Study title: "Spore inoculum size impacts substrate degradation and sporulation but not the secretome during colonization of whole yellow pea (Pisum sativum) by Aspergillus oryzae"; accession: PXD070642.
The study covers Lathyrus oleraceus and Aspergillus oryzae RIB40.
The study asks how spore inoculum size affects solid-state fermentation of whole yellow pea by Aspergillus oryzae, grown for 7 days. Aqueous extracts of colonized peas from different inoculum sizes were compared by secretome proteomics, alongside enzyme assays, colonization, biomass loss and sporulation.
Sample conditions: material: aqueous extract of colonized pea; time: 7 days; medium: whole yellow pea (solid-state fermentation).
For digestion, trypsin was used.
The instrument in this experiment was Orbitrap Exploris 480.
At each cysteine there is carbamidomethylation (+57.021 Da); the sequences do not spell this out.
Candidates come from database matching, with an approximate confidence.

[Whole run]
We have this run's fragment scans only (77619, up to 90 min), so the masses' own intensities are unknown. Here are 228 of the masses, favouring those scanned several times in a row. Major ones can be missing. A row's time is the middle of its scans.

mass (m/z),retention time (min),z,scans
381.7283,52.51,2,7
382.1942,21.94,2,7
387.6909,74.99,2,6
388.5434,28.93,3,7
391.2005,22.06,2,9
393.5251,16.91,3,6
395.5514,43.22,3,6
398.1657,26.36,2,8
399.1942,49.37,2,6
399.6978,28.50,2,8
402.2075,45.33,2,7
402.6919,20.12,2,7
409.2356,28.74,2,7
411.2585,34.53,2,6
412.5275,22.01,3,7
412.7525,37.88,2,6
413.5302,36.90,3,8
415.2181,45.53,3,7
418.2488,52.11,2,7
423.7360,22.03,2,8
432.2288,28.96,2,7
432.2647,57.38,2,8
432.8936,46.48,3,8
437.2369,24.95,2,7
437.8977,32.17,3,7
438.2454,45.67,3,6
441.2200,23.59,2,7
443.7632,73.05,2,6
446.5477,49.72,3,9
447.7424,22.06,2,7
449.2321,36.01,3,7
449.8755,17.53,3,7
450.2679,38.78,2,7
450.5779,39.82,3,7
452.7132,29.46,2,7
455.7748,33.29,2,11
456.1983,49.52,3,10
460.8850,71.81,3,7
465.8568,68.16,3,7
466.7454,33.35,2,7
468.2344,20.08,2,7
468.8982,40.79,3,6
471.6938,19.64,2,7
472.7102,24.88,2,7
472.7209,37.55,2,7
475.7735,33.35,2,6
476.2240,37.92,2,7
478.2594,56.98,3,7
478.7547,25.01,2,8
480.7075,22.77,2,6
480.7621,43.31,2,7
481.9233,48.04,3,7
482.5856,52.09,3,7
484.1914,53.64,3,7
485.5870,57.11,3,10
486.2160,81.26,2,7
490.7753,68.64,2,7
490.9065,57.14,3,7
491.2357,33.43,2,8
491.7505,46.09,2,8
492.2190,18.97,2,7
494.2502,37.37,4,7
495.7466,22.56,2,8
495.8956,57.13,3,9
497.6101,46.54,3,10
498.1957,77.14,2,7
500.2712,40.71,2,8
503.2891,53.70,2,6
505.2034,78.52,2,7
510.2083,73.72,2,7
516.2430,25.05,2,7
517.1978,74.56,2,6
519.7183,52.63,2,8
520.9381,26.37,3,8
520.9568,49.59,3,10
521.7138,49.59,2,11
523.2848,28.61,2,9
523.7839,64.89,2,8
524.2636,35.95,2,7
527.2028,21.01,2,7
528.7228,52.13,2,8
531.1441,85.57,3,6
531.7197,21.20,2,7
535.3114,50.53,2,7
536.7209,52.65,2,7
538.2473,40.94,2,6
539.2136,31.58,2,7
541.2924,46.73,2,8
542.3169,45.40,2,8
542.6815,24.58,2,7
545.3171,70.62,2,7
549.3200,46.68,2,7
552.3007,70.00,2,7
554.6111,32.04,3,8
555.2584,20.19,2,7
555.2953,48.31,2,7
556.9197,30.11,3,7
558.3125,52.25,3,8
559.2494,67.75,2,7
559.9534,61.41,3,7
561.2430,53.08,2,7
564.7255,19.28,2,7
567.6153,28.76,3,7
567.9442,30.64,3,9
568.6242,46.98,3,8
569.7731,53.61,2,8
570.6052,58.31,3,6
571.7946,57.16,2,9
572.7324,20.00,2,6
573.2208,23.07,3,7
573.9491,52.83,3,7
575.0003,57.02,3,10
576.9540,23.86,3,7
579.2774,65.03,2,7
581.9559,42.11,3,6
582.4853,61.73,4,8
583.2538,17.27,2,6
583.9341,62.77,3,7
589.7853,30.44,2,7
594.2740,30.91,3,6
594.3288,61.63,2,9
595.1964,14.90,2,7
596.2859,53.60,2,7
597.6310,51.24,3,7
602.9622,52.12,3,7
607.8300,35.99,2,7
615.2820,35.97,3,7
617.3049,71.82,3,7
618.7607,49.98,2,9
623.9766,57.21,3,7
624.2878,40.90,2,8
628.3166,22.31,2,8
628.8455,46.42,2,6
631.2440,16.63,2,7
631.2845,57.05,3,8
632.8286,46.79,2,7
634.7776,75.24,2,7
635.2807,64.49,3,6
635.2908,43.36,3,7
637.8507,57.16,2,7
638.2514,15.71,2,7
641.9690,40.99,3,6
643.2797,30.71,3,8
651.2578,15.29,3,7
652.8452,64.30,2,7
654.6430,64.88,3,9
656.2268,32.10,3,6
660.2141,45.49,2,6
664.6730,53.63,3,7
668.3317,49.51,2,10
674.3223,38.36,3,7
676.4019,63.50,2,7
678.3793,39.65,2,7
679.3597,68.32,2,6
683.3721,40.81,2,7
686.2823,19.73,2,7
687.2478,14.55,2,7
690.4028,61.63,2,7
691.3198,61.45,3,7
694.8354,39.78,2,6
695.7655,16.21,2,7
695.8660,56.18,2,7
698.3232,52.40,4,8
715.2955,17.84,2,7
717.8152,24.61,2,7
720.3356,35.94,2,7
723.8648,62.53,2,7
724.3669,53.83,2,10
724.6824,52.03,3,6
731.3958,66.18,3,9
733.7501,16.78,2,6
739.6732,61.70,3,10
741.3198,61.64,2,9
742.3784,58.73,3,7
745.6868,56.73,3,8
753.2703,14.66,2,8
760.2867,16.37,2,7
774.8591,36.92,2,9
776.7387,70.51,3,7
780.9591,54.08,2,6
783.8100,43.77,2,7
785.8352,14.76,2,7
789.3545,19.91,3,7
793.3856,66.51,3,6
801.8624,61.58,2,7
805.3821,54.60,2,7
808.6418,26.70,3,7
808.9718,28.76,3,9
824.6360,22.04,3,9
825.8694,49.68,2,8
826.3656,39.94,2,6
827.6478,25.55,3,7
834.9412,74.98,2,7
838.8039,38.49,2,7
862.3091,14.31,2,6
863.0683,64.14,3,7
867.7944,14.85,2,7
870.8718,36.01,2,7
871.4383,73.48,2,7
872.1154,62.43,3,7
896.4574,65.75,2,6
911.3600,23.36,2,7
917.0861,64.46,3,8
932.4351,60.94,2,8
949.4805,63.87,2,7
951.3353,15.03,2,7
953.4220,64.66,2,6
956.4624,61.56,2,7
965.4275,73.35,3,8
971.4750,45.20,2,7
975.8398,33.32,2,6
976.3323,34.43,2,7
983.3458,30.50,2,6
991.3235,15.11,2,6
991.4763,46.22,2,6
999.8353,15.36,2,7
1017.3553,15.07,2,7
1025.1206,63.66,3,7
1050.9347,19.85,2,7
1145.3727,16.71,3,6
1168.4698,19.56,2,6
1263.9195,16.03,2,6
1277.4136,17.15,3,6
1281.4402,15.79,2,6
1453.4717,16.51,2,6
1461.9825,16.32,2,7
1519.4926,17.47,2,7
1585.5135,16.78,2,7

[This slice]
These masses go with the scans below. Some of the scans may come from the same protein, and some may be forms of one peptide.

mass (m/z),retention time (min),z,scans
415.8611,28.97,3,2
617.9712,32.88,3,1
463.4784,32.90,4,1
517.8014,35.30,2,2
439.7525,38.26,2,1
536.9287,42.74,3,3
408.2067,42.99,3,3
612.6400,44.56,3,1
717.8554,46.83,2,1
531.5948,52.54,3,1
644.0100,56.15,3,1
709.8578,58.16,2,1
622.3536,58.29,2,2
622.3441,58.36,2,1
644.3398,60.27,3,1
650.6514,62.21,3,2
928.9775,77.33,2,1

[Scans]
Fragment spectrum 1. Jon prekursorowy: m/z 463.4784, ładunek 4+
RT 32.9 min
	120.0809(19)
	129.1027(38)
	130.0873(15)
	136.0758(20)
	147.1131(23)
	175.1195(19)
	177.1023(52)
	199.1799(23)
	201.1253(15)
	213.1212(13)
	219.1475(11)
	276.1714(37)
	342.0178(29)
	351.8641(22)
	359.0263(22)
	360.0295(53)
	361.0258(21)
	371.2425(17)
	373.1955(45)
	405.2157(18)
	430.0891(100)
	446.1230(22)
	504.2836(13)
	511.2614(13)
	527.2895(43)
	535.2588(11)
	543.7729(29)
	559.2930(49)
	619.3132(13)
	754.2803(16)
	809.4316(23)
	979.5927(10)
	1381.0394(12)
Ranked matches: {"KFEVDDPM(+15.99)REELQAK": "strong"}
Peak labels: 120.0809 imm(F), 129.1027 y1-H2O+, 130.0873 y1-NH3+, 147.1131 y1+, 201.1253 y2-NH3+, 276.1714 b2+, 373.1955 y9+++, 405.2157 b3+, 504.2836 b4+, 527.2895 y9-CH4SO++, 559.2930 y9++, 619.3132 b5+

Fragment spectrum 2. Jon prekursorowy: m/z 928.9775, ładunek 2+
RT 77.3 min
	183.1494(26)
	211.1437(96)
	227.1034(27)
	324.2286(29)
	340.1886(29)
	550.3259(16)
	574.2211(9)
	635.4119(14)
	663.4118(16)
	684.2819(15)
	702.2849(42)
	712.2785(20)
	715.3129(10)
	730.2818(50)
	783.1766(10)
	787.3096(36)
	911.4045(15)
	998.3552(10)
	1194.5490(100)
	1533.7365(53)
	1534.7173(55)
Ranked matches: {"PLLPEIPGVNIDEYCK": "strong"}
Peak labels: 183.1494 a2+, 211.1437 b2+, 227.1034 internal-PE, 324.2286 b3+, 340.1886 internal-LPE, 550.3259 b5+, 635.4119 a6+, 663.4118 b6+, 1194.5490 y10+, 1533.7365 y13+

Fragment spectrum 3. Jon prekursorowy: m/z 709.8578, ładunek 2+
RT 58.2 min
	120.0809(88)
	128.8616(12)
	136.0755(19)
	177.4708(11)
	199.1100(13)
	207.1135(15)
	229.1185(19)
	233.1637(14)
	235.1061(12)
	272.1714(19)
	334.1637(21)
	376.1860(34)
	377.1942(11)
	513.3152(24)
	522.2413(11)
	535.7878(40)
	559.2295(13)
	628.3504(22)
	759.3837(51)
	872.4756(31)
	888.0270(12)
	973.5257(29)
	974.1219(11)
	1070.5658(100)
Ranked matches: {"FSNPTIMDQLPR": "very strong"}
Peak labels: 120.0809 imm(F), 199.1100 internal-PT, 207.1135 a2+, 235.1061 b2+, 272.1714 y2+, 513.3152 y4+, 535.7878 y9++, 628.3504 y5+, 759.3837 y6+, 872.4756 y7+, 973.5257 y8+, 1070.5658 y9+

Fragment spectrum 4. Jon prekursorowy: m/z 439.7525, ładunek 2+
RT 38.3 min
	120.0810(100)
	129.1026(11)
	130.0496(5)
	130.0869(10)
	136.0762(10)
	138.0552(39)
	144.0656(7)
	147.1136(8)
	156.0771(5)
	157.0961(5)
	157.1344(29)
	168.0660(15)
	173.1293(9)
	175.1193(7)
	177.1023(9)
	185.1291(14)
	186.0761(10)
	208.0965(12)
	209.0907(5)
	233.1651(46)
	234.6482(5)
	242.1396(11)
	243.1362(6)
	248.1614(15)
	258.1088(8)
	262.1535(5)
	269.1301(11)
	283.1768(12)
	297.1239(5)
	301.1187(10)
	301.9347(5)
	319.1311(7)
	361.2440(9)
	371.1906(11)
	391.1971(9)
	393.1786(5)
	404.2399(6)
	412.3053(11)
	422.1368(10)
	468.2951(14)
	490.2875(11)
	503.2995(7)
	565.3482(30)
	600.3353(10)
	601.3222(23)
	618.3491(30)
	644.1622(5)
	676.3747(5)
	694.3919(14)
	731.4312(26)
Ranked matches: {"FLQEITK": "very strong"}
Peak labels: 120.0810 imm(F), 129.1026 y1-H2O+, 130.0869 y1-NH3+, 147.1136 y1+, 233.1651 a2+, 243.1362 internal-EI, 248.1614 y2+, 258.1088 internal-QE, 361.2440 y3+, 371.1906 internal-LQE, 490.2875 y4+, 600.3353 y5-H2O+, 601.3222 y5-NH3+, 618.3491 y5+, 731.4312 y6+

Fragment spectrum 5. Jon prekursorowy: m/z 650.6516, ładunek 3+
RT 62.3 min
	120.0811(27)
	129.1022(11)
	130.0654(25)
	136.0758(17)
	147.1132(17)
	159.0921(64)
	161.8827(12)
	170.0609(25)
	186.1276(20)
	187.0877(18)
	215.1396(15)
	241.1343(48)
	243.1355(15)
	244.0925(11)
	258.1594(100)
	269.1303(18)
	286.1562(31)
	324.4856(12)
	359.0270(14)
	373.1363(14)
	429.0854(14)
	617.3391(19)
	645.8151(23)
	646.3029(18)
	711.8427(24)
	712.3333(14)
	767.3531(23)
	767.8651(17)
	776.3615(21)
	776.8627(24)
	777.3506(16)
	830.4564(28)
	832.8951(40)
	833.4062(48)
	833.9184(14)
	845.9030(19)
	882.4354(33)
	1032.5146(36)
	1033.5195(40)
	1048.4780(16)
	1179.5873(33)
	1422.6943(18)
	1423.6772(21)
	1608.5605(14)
Ranked matches: {"WVIEDQFSDGRPPFEK": "very strong"}
Peak labels: 120.0811 imm(F), 129.1022 y1-H2O+, 147.1132 y1+, 159.0921 imm(W), 215.1396 internal-IE-CO, 243.1355 internal-IE, 244.0925 internal-DQ, 258.1594 a2+, 286.1562 b2+, 373.1363 internal-EDQ, 617.3391 y5+, 645.8151 y11-NH3++, 711.8427 y12++, 767.3531 y13-H2O++, 776.3615 y13++, 776.8627 y13++ 13C, 830.4564 y7+, 832.8951 y14++, 882.4354 y15++, 1032.5146 y9+, 1033.5195 y9+ 13C, 1179.5873 y10+

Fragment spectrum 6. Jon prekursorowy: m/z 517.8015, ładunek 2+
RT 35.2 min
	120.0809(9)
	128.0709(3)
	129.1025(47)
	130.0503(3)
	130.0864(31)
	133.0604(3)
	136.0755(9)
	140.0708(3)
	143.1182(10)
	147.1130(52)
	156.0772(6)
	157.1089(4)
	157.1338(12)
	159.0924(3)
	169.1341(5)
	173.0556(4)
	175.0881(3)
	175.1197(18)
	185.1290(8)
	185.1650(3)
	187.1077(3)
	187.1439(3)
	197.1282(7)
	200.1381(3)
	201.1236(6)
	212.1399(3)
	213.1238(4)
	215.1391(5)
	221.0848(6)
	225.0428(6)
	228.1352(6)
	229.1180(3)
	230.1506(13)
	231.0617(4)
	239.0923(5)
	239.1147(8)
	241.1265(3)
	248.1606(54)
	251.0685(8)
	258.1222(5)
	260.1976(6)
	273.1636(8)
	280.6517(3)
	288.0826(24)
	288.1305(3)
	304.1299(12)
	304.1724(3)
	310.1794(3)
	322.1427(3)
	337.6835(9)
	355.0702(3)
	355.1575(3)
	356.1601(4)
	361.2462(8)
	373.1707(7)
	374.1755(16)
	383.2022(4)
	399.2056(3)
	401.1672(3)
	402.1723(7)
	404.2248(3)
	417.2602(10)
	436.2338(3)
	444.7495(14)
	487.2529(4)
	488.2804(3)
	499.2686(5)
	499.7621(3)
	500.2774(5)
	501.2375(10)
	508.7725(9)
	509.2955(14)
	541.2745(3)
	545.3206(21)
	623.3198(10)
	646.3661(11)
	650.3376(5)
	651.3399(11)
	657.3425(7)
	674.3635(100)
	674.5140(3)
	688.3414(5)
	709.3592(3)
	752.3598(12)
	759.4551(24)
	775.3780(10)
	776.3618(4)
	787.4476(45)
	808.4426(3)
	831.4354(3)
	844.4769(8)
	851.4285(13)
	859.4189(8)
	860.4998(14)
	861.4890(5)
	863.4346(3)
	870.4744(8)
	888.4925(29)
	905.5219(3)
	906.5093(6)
Compared with scan 4, the neutral mass is about 156.10 Da heavier. Recurring here: that scan's y1+, y2+ and y3+.
Ranked matches: {"RFLQEITK": "very strong"}
Peak labels: 120.0809 imm(F), 129.1025 y1-H2O+, 130.0864 y1-NH3+, 147.1130 y1+, 187.1439 internal-IT-CO, 197.1282 internal-IT-H2O, 215.1391 internal-IT, 230.1506 y2-H2O+, 248.1606 y2+, 273.1636 b4++, 304.1724 b2+, 337.6835 b5++, 361.2462 y3+, 417.2602 b3+, 436.2338 b7-NH3++, 444.7495 b7++, 509.2955 prec-NH3++, 545.3206 b4+, 646.3661 a5+, 657.3425 b5-NH3+, 674.3635 b5+, 759.4551 a6+, 787.4476 b6+, 860.4998 a7+, 870.4744 b7-H2O+, 888.4925 b7+

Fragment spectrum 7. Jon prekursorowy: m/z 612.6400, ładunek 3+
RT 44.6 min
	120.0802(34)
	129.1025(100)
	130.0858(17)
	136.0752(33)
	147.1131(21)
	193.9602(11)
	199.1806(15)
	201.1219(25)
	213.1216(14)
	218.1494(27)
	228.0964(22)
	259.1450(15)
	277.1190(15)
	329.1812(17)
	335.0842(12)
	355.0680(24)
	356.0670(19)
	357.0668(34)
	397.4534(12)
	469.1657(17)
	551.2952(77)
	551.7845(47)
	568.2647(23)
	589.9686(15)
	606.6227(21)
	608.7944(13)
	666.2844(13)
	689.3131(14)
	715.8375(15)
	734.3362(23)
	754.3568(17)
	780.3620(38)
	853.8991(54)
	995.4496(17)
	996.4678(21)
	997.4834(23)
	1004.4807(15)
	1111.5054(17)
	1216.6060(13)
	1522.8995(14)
Ranked matches: {"KFEVDDPMREELQAK picked at isotope +1": "very strong"}
Peak labels: 120.0802 imm(F), 129.1025 y1-H2O+, 130.0858 y1-NH3+, 147.1131 y1+, 201.1219 y2-NH3+, 218.1494 y2+, 259.1450 b2-NH3+, 277.1190 internal-FE, 329.1812 y3-NH3+, 551.2952 y9++, 606.6227 prec-NH3+++, 608.7944 y10++, 715.8375 y12++, 734.3362 b6+, 780.3620 y13++, 853.8991 y14++, 1216.6060 y10+

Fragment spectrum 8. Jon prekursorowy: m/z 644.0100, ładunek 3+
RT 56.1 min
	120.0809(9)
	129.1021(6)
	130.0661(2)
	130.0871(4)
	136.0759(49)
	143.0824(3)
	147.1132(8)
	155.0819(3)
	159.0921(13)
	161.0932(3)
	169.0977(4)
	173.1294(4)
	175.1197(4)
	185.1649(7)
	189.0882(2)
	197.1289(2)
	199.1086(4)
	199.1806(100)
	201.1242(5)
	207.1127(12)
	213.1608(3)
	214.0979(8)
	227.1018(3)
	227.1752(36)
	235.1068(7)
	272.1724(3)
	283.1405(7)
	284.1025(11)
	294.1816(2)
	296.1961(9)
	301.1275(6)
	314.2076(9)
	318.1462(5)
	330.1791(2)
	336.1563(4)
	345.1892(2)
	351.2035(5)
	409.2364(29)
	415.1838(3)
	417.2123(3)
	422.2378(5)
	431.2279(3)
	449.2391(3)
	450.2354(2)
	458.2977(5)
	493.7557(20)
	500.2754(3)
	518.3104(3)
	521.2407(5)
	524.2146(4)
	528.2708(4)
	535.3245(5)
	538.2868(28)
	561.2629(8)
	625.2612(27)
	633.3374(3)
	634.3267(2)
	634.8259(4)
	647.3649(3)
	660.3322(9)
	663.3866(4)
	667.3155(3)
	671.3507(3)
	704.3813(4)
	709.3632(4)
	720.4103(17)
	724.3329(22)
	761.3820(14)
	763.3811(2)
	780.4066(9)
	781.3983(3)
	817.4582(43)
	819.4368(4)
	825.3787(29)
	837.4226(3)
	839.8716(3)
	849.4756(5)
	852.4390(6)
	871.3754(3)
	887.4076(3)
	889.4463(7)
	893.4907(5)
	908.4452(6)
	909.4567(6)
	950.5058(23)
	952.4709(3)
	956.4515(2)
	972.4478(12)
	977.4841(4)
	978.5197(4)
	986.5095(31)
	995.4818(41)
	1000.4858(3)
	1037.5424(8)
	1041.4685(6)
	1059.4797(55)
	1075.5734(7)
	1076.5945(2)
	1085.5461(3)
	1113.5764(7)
Ranked matches: {"LLNGSHSAIGYPGQLAGFK": "very strong"}
Peak labels: 120.0809 imm(F), 129.1021 y1-H2O+, 130.0871 y1-NH3+, 136.0759 imm(Y), 147.1132 y1+, 155.0819 internal-PG, 199.1806 a2+, 227.1752 b2+, 283.1405 internal-PGQ, 294.1816 y2+, 318.1462 internal-GYP, 351.2035 y3+, 409.2364 y8++, 422.2378 y4+, 431.2279 internal-IGYP, 535.3245 y5+, 634.3267 b13++, 663.3866 y6+, 709.3632 b7+, 720.4103 y7+, 763.3811 b8-NH3+, 780.4066 b8+, 781.3983 b16-H2O++, 817.4582 y8+, 852.4390 y17++, 893.4907 b9+, 950.5058 b10+, 1037.5424 y10+, 1113.5764 b11+
Looks chimeric with: LISFTVTDSM(+15.99)R, charge 2, m/z 643.33; its peaks: 175.1197 y1+, 314.2076 b3+, 524.2146 y4+, 625.2612 y5+, 724.3329 y6+, 825.3787 y7+, 972.4478 y8+, 1059.4797 y9+

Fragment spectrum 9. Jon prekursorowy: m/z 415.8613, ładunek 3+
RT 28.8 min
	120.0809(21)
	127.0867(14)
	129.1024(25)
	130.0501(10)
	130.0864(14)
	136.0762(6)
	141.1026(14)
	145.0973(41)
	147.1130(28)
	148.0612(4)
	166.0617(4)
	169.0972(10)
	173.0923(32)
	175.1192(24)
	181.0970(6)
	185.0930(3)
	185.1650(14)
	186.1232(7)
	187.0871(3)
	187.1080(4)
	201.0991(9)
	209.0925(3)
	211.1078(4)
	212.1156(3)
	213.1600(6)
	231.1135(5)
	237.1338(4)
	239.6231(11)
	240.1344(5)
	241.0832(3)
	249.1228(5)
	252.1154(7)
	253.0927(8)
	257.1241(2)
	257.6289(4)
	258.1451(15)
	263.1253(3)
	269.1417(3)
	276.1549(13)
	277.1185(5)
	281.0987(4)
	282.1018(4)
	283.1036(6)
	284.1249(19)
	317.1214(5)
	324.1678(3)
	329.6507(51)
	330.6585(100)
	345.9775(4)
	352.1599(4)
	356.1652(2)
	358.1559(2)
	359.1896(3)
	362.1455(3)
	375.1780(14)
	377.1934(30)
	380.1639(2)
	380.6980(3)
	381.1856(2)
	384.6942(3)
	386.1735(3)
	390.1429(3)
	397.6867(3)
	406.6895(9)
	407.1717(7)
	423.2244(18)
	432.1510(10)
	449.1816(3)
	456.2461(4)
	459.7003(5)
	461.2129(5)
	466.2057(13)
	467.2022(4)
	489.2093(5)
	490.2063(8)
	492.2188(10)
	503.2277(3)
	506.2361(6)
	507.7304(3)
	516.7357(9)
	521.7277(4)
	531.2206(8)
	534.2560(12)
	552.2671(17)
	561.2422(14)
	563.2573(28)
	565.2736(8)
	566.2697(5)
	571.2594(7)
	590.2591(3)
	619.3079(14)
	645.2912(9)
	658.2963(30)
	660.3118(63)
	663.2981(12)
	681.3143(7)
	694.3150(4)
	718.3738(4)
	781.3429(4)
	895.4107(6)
Ranked matches: {"NVHDVEEFEK": "very strong"}
Peak labels: 120.0809 imm(F), 129.1024 y1-H2O+, 130.0864 y1-NH3+, 147.1130 y1+, 186.1232 a2+, 212.1156 y3++, 258.1451 y2-H2O+, 276.1549 y2+, 352.1599 internal-VHD, 423.2244 y3+, 449.1816 b4-NH3+, 466.2057 b4+, 507.7304 y8-H2O++, 516.7357 y8++, 534.2560 y4-H2O+, 552.2671 y4+, 565.2736 b5+, 566.2697 y9++, 663.2981 y5-H2O+, 681.3143 y5+, 694.3150 b6+, 895.4107 y7+

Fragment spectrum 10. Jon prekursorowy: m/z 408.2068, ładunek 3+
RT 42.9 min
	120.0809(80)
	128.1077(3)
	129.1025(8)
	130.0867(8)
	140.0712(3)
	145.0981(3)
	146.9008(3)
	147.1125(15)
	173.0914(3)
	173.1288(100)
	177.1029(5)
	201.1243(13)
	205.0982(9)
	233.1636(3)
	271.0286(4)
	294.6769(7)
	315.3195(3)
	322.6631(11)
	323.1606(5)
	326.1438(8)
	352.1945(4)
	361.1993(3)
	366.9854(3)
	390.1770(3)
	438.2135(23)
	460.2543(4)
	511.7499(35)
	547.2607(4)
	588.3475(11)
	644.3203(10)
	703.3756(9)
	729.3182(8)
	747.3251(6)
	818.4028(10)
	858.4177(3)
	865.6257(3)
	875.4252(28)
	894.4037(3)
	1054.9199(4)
Ranked matches: {"SLFGDDLRGDK": "very strong"}
Peak labels: 120.0809 imm(F), 129.1025 y1-H2O+, 130.0867 y1-NH3+, 147.1125 y1+, 173.1288 a2+, 177.1029 internal-FG-CO, 201.1243 b2+, 205.0982 internal-FG, 294.6769 y5++, 352.1945 y6++, 438.2135 y8++, 511.7499 y9++, 588.3475 y5+, 703.3756 y6+, 818.4028 y7+, 875.4252 y8+

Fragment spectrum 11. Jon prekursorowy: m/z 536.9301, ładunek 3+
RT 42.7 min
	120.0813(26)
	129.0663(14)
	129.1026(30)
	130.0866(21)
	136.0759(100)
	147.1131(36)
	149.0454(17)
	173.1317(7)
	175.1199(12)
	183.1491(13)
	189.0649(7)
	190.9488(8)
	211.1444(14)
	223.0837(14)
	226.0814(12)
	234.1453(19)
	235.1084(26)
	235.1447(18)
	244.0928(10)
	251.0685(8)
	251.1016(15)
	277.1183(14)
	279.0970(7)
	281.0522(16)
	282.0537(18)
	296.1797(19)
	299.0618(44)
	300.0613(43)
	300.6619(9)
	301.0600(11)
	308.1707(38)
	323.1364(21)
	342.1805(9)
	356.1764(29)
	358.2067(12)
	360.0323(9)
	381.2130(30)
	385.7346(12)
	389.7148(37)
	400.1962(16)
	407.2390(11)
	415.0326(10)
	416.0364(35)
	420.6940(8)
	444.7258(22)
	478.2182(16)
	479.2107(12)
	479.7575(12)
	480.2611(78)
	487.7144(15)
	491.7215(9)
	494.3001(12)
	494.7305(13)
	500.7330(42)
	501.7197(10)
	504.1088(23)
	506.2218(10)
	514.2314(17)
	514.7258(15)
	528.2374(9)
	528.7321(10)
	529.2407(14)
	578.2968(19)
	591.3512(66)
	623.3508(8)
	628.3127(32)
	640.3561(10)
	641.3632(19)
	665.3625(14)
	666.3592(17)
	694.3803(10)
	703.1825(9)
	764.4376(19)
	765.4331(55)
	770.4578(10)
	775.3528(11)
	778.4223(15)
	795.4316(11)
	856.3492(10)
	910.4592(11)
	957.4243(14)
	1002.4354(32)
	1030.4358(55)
Ranked matches: {"YVHEVM(+15.99)ENPLFSK": "very strong"}
Peak labels: 120.0813 imm(F), 129.1026 y1-H2O+, 130.0866 y1-NH3+, 136.0759 imm(Y), 147.1131 y1+, 234.1453 y2+, 235.1447 a2+, 296.1797 y5++, 381.2130 y3+, 400.1962 b3+, 494.3001 y4+, 529.2407 b4+, 591.3512 y5+, 628.3127 b5+, 775.3528 b6+

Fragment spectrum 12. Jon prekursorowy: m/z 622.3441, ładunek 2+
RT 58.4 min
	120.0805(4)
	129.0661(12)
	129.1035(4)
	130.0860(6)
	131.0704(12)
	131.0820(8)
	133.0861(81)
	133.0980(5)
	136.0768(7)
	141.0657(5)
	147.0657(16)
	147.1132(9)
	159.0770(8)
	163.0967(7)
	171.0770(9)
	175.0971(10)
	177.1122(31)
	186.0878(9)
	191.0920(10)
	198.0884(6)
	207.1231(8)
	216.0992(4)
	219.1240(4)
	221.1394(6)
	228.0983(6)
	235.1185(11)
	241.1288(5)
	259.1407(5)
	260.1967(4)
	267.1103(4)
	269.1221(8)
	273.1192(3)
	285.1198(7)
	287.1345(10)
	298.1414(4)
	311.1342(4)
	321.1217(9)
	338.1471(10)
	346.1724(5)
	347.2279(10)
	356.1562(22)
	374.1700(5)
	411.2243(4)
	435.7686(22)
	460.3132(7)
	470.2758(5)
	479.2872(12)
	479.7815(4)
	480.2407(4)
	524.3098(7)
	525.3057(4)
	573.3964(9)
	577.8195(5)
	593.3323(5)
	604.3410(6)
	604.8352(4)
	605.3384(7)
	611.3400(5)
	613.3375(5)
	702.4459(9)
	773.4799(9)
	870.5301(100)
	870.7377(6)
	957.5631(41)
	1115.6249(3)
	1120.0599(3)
Ranked matches: {"AGGTSPAELLSIK": "very strong"}
Peak labels: 129.0661 b2+, 129.1035 y1-H2O+, 130.0860 y1-NH3+, 131.0820 internal-GT-CO, 141.0657 internal-GT-H2O, 147.1132 y1+, 159.0770 internal-GT, 186.0878 b3+, 198.0884 internal-GGT-H2O, 216.0992 internal-GGT, 259.1407 a4+, 260.1967 y2+, 269.1221 b4-H2O+, 287.1345 b4+, 298.1414 internal-PAE, 346.1724 a5+, 347.2279 y3+, 356.1562 b5-H2O+, 374.1700 b5+, 411.2243 internal-PAEL, 435.7686 y8++, 460.3132 y4+, 470.2758 y9-H2O++, 479.2872 y9++, 524.3098 internal-PAELL, 573.3964 y5+, 577.8195 y12-H2O++, 611.3400 internal-PAELLS, 613.3375 prec-H2O++, 702.4459 y6+, 773.4799 y7+, 870.5301 y8+, 957.5631 y9+, 1115.6249 y11+

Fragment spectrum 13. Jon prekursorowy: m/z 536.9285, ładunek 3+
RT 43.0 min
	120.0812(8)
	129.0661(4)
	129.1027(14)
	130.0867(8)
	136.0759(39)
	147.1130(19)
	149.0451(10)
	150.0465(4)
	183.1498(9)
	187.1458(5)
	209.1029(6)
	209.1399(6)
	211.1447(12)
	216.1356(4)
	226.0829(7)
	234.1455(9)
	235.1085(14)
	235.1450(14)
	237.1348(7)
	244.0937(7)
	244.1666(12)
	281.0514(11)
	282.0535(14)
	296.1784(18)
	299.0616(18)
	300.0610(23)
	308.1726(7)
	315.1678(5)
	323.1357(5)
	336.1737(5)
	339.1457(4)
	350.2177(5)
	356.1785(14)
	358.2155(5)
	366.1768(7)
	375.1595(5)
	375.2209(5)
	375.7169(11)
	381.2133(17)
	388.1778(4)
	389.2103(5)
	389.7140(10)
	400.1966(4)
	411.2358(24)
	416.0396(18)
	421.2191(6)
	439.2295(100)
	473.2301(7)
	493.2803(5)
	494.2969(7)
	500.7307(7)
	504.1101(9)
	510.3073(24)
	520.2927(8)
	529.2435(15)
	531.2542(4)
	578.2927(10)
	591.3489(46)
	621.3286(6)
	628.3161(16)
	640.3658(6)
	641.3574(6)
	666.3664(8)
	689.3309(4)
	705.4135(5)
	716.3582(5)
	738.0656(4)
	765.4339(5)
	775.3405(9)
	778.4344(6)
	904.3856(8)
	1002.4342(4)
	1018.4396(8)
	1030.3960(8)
The same precursor as scan 11 and at about the same time. The peaks in common include scan 11's b5+, b6+, y1+, y2+, y3+, y4+, y5+ and y5++.
Ranked matches: {"YVHEVM(+15.99)ENPLFSK": "very strong"}
Peak labels: 120.0812 imm(F), 129.1027 y1-H2O+, 130.0867 y1-NH3+, 136.0759 imm(Y), 147.1130 y1+, 216.1356 y2-H2O+, 234.1455 y2+, 235.1450 a2+, 296.1784 y5++, 358.2155 internal-PLF, 366.1768 internal-VHE, 381.2133 y3+, 388.1778 b6++, 400.1966 b3+, 494.2969 y4+, 529.2435 b4+, 531.2542 prec-NH3+++, 591.3489 y5+, 628.3161 b5+, 775.3405 b6+, 904.3856 b7+, 1018.4396 b8+

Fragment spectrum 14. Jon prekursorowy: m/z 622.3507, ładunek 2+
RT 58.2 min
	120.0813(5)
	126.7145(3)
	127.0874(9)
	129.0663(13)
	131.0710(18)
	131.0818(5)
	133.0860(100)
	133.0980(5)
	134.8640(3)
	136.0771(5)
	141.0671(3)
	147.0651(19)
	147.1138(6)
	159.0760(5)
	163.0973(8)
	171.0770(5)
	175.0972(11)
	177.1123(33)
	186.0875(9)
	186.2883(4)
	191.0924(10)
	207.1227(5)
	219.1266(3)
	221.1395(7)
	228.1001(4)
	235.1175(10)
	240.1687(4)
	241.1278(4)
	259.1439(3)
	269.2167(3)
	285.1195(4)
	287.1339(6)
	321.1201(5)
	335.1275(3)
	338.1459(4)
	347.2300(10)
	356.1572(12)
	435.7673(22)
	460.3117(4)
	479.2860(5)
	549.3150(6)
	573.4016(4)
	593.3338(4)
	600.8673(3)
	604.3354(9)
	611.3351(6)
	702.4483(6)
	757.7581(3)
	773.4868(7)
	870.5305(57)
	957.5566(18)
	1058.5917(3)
The same precursor as scan 12 and at about the same time. Shared peaks include scan 12's y4+, y5+, y6+, y7+, y8+, y8++, y9+ and y9++.
Ranked matches: {"AGGTSPAELLSIK": "very strong"}
Peak labels: 129.0663 b2+, 147.1138 y1+, 186.0875 b3+, 287.1339 b4+, 347.2300 y3+, 356.1572 b5-H2O+, 435.7673 y8++, 460.3117 y4+, 479.2860 y9++, 549.3150 y11-H2O++, 573.4016 y5+, 702.4483 y6+, 773.4868 y7+, 870.5305 y8+, 957.5566 y9+, 1058.5917 y10+

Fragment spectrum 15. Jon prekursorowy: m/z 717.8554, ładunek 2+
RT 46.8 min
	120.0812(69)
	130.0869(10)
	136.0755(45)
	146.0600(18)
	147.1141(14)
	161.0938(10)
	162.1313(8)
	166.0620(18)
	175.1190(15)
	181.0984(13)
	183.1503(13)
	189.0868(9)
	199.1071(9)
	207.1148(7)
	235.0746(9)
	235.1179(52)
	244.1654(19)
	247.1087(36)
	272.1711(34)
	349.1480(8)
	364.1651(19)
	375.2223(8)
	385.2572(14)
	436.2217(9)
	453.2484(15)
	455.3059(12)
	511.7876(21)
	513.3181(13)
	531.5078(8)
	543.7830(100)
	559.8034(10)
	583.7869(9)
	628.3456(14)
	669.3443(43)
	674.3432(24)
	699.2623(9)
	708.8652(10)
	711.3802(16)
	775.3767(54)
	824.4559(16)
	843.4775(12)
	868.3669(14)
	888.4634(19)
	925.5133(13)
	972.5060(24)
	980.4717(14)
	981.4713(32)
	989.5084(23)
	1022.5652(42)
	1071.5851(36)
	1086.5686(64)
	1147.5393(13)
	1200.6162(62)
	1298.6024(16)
Against scan 3, the neutral mass is about 16.00 Da heavier. Shared peaks include that scan's y2+, y4+ and y5+. Shifted by that mass, divided by the ion's charge: that scan's y6+ to 775.3767, y7+ to 888.4634, y8+ to 989.5084, y9+ to 1086.5686, y9++ to 543.7830.
Ranked matches: {"FSNPTIM(+15.99)DQLPR": "very strong"}
Peak labels: 120.0812 imm(F), 175.1190 y1+, 181.0984 internal-PT-H2O, 199.1071 internal-PT, 207.1148 a2+, 272.1711 y2+, 349.1480 b3+, 385.2572 y3+, 436.2217 y7-NH3++, 511.7876 y9-CH4SO++, 513.3181 y4+, 543.7830 y9++, 628.3456 y5+, 711.3802 y6-CH4SO+, 775.3767 y6+, 888.4634 y7+, 925.5133 y8-CH4SO+, 989.5084 y8+, 1022.5652 y9-CH4SO+, 1086.5686 y9+, 1200.6162 y10+

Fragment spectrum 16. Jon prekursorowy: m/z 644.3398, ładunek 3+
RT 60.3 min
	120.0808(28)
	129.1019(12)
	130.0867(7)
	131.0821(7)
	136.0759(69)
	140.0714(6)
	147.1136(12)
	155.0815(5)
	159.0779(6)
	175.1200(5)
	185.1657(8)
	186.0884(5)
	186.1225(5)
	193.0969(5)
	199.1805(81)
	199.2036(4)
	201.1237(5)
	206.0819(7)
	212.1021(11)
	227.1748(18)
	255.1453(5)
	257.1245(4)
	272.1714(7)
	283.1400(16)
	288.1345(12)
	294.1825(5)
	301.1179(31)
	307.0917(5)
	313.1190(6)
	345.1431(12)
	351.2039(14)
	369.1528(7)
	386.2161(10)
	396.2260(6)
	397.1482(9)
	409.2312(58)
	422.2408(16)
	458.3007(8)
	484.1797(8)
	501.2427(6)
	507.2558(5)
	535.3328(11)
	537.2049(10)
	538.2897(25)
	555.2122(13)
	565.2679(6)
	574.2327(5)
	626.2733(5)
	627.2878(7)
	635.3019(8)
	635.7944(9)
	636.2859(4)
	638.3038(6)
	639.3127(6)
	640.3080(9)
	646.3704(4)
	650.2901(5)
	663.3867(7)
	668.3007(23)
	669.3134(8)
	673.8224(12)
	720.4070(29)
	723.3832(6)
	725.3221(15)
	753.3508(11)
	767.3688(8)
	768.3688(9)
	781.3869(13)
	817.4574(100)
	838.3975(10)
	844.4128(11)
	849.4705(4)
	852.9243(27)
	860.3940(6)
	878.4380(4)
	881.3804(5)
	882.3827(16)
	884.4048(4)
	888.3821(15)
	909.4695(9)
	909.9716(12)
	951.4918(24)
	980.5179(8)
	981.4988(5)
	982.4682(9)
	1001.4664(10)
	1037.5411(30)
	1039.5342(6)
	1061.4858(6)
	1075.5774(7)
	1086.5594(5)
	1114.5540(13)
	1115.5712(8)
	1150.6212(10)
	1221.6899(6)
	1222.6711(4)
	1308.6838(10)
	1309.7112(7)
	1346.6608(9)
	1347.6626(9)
Compared with scan 8, this peptide measures about 0.99 Da heavier. Recurring here: that scan's y3+, y4+, y5+, y6+, y7+, y8+, y8++ and y10+. Moved by the same mass, divided by the ion's charge: scan 8's b8+ to 781.3869, b10+ to 951.4918, b11+ to 1114.5540, y17++ to 852.9243.
Ranked matches: {"LLN(+0.98)GSHSAIGYPGQLAGFK": "strong"}
Peak labels: 120.0808 imm(F), 129.1019 y1-H2O+, 130.0867 y1-NH3+, 131.0821 internal-SA-CO, 136.0759 imm(Y), 147.1136 y1+, 155.0815 internal-PG, 159.0779 internal-SA, 186.0884 internal-GQ, 199.1805 a2+, 227.1748 b2+, 283.1400 internal-PGQ, 294.1825 y2+, 351.2039 y3+, 369.1528 internal-GSHS, 396.2260 internal-PGQL, 397.1482 internal-N(+0.98)GSH, 409.2312 y8++, 422.2408 y4+, 535.3328 y5+, 663.3867 y6+, 720.4070 y7+, 723.3832 y14++, 781.3869 b8+, 817.4574 y8+, 844.4128 y17-NH3++, 852.9243 y17++, 909.4695 y18++, 909.9716 y18++ 13C, 951.4918 b10+, 980.5179 y9+, 1037.5411 y10+, 1086.5594 a11+, 1114.5540 b11+, 1150.6212 y11+, 1308.6838 y13+

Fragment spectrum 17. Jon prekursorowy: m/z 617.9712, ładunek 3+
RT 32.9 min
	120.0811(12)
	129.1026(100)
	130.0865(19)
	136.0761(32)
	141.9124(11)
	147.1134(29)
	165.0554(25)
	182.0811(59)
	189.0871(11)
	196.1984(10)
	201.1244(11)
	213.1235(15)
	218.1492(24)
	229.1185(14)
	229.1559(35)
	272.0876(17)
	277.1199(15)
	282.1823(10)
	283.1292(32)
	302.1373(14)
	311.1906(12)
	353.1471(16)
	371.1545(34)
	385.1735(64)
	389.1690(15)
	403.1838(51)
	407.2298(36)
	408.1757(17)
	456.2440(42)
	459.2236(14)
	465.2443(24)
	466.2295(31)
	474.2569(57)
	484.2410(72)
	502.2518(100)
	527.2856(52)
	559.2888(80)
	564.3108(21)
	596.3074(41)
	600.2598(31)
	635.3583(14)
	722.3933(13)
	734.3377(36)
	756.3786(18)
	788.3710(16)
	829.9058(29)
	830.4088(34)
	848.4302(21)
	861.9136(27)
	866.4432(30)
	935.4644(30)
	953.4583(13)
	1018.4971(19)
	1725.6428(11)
Ranked matches: {"KFEVDDPM(+15.99)REELQAK picked at isotope +1": "strong"}
Peak labels: 120.0811 imm(F), 129.1026 y1-H2O+, 130.0865 y1-NH3+, 147.1134 y1+, 201.1244 y2-NH3+, 218.1492 y2+, 502.2518 y8-NH3++, 527.2856 y9-CH4SO++, 559.2888 y9++, 596.3074 prec-CH4SO+++, 734.3377 b6+, 788.3710 y13++, 829.9058 y14-CH4SO++, 830.4088 y14-CH4SO++ 13C, 861.9136 y14++

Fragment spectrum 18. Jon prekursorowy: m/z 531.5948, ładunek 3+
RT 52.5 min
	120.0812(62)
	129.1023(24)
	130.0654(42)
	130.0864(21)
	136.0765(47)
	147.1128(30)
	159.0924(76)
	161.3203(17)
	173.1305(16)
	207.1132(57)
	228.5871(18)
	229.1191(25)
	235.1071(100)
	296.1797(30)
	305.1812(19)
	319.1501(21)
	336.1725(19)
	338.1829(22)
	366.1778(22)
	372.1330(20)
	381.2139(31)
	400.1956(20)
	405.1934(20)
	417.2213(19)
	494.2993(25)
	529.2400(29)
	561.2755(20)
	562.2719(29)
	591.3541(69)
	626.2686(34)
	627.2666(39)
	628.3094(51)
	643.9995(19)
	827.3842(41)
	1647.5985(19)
Against scan 13, the neutral mass is about 16.00 Da lighter. The peaks in common include scan 13's b3+, b4+, b5+, y1+, y3+, y4+, y5+ and y5++.
Ranked matches: {"YVHEVMENPLFSK": "very strong"}
Peak labels: 120.0812 imm(F), 129.1023 y1-H2O+, 130.0864 y1-NH3+, 136.0765 imm(Y), 147.1128 y1+, 296.1797 y5++, 366.1778 internal-VHE, 381.2139 y3+, 400.1956 b3+, 494.2993 y4+, 529.2400 b4+, 591.3541 y5+, 628.3094 b5+

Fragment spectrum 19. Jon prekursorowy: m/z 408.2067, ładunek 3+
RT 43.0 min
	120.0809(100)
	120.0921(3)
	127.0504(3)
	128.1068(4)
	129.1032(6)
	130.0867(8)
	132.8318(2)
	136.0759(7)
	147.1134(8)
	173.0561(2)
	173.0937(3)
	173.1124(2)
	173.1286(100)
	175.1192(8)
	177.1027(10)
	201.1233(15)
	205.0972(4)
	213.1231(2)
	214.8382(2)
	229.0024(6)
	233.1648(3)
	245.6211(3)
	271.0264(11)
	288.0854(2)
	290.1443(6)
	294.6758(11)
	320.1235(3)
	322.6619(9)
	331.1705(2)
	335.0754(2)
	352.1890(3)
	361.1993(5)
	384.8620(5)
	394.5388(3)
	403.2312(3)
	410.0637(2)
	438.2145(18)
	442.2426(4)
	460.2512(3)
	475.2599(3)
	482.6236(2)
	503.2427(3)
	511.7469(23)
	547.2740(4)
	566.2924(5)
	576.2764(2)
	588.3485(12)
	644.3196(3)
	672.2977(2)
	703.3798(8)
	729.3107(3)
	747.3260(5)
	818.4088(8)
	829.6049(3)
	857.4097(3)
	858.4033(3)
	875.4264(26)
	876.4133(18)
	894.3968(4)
The same precursor as scan 10 and at about the same time. The peaks in common include that scan's y5+, y5++, y6+, y6++, y7+, y8+, y8++ and y9++.
Ranked matches: {"SLFGDDLRGDK": "very strong"}
Peak labels: 120.0809 imm(F), 129.1032 y1-H2O+, 130.0867 y1-NH3+, 147.1134 y1+, 173.0561 internal-GD, 173.1286 a2+, 177.1027 internal-FG-CO, 201.1233 b2+, 205.0972 internal-FG, 294.6758 y5++, 320.1235 internal-FGD, 352.1890 y6++, 438.2145 y8++, 442.2426 internal-DLRG, 475.2599 y4+, 503.2427 y9-NH3++, 511.7469 y9++, 588.3485 y5+, 703.3798 y6+, 818.4088 y7+, 857.4097 y8-H2O+, 858.4033 y8-NH3+, 875.4264 y8+

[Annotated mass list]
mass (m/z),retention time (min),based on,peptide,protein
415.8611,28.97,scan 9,NVHDVEEFEK,AO090011000230
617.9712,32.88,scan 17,KFEVDDPM(+15.99)REELQAK picked at isotope +1,AO090011000230
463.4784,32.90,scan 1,KFEVDDPM(+15.99)REELQAK,AO090011000230
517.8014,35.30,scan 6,RFLQEITK,AO090011000230
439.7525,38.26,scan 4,FLQEITK,AO090011000230
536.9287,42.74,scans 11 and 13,YVHEVM(+15.99)ENPLFSK,AO090011000230
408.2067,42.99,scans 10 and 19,SLFGDDLRGDK,AO090011000230
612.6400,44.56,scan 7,KFEVDDPMREELQAK picked at isotope +1,AO090011000230
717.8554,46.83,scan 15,FSNPTIM(+15.99)DQLPR,AO090011000230
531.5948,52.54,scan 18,YVHEVMENPLFSK,AO090011000230
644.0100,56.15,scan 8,LLNGSHSAIGYPGQLAGFK,AO090011000230
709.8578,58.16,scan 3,FSNPTIMDQLPR,AO090011000230
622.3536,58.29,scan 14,AGGTSPAELLSIK,AO090011000230
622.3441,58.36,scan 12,AGGTSPAELLSIK,AO090011000230
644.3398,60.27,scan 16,LLN(+0.98)GSHSAIGYPGQLAGFK,AO090011000230
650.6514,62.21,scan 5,WVIEDQFSDGRPPFEK,AO090011000230
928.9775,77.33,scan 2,PLLPEIPGVNIDEYCK,AO090011000230

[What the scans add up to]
- Scans 1, 2, 3, 4, 5, 6, 7, 8, 9, 10, 11, 12, 13, 14, 15, 16, 17, 18 and 19: 11 peptides of Mannitol 2-dehydrogenase (AO090011000230, Q2U100). These scans cover residues 273-288, 296-305, 310-341, 353-368, 374-385, 435-449 and 452-483 of its 502 residues.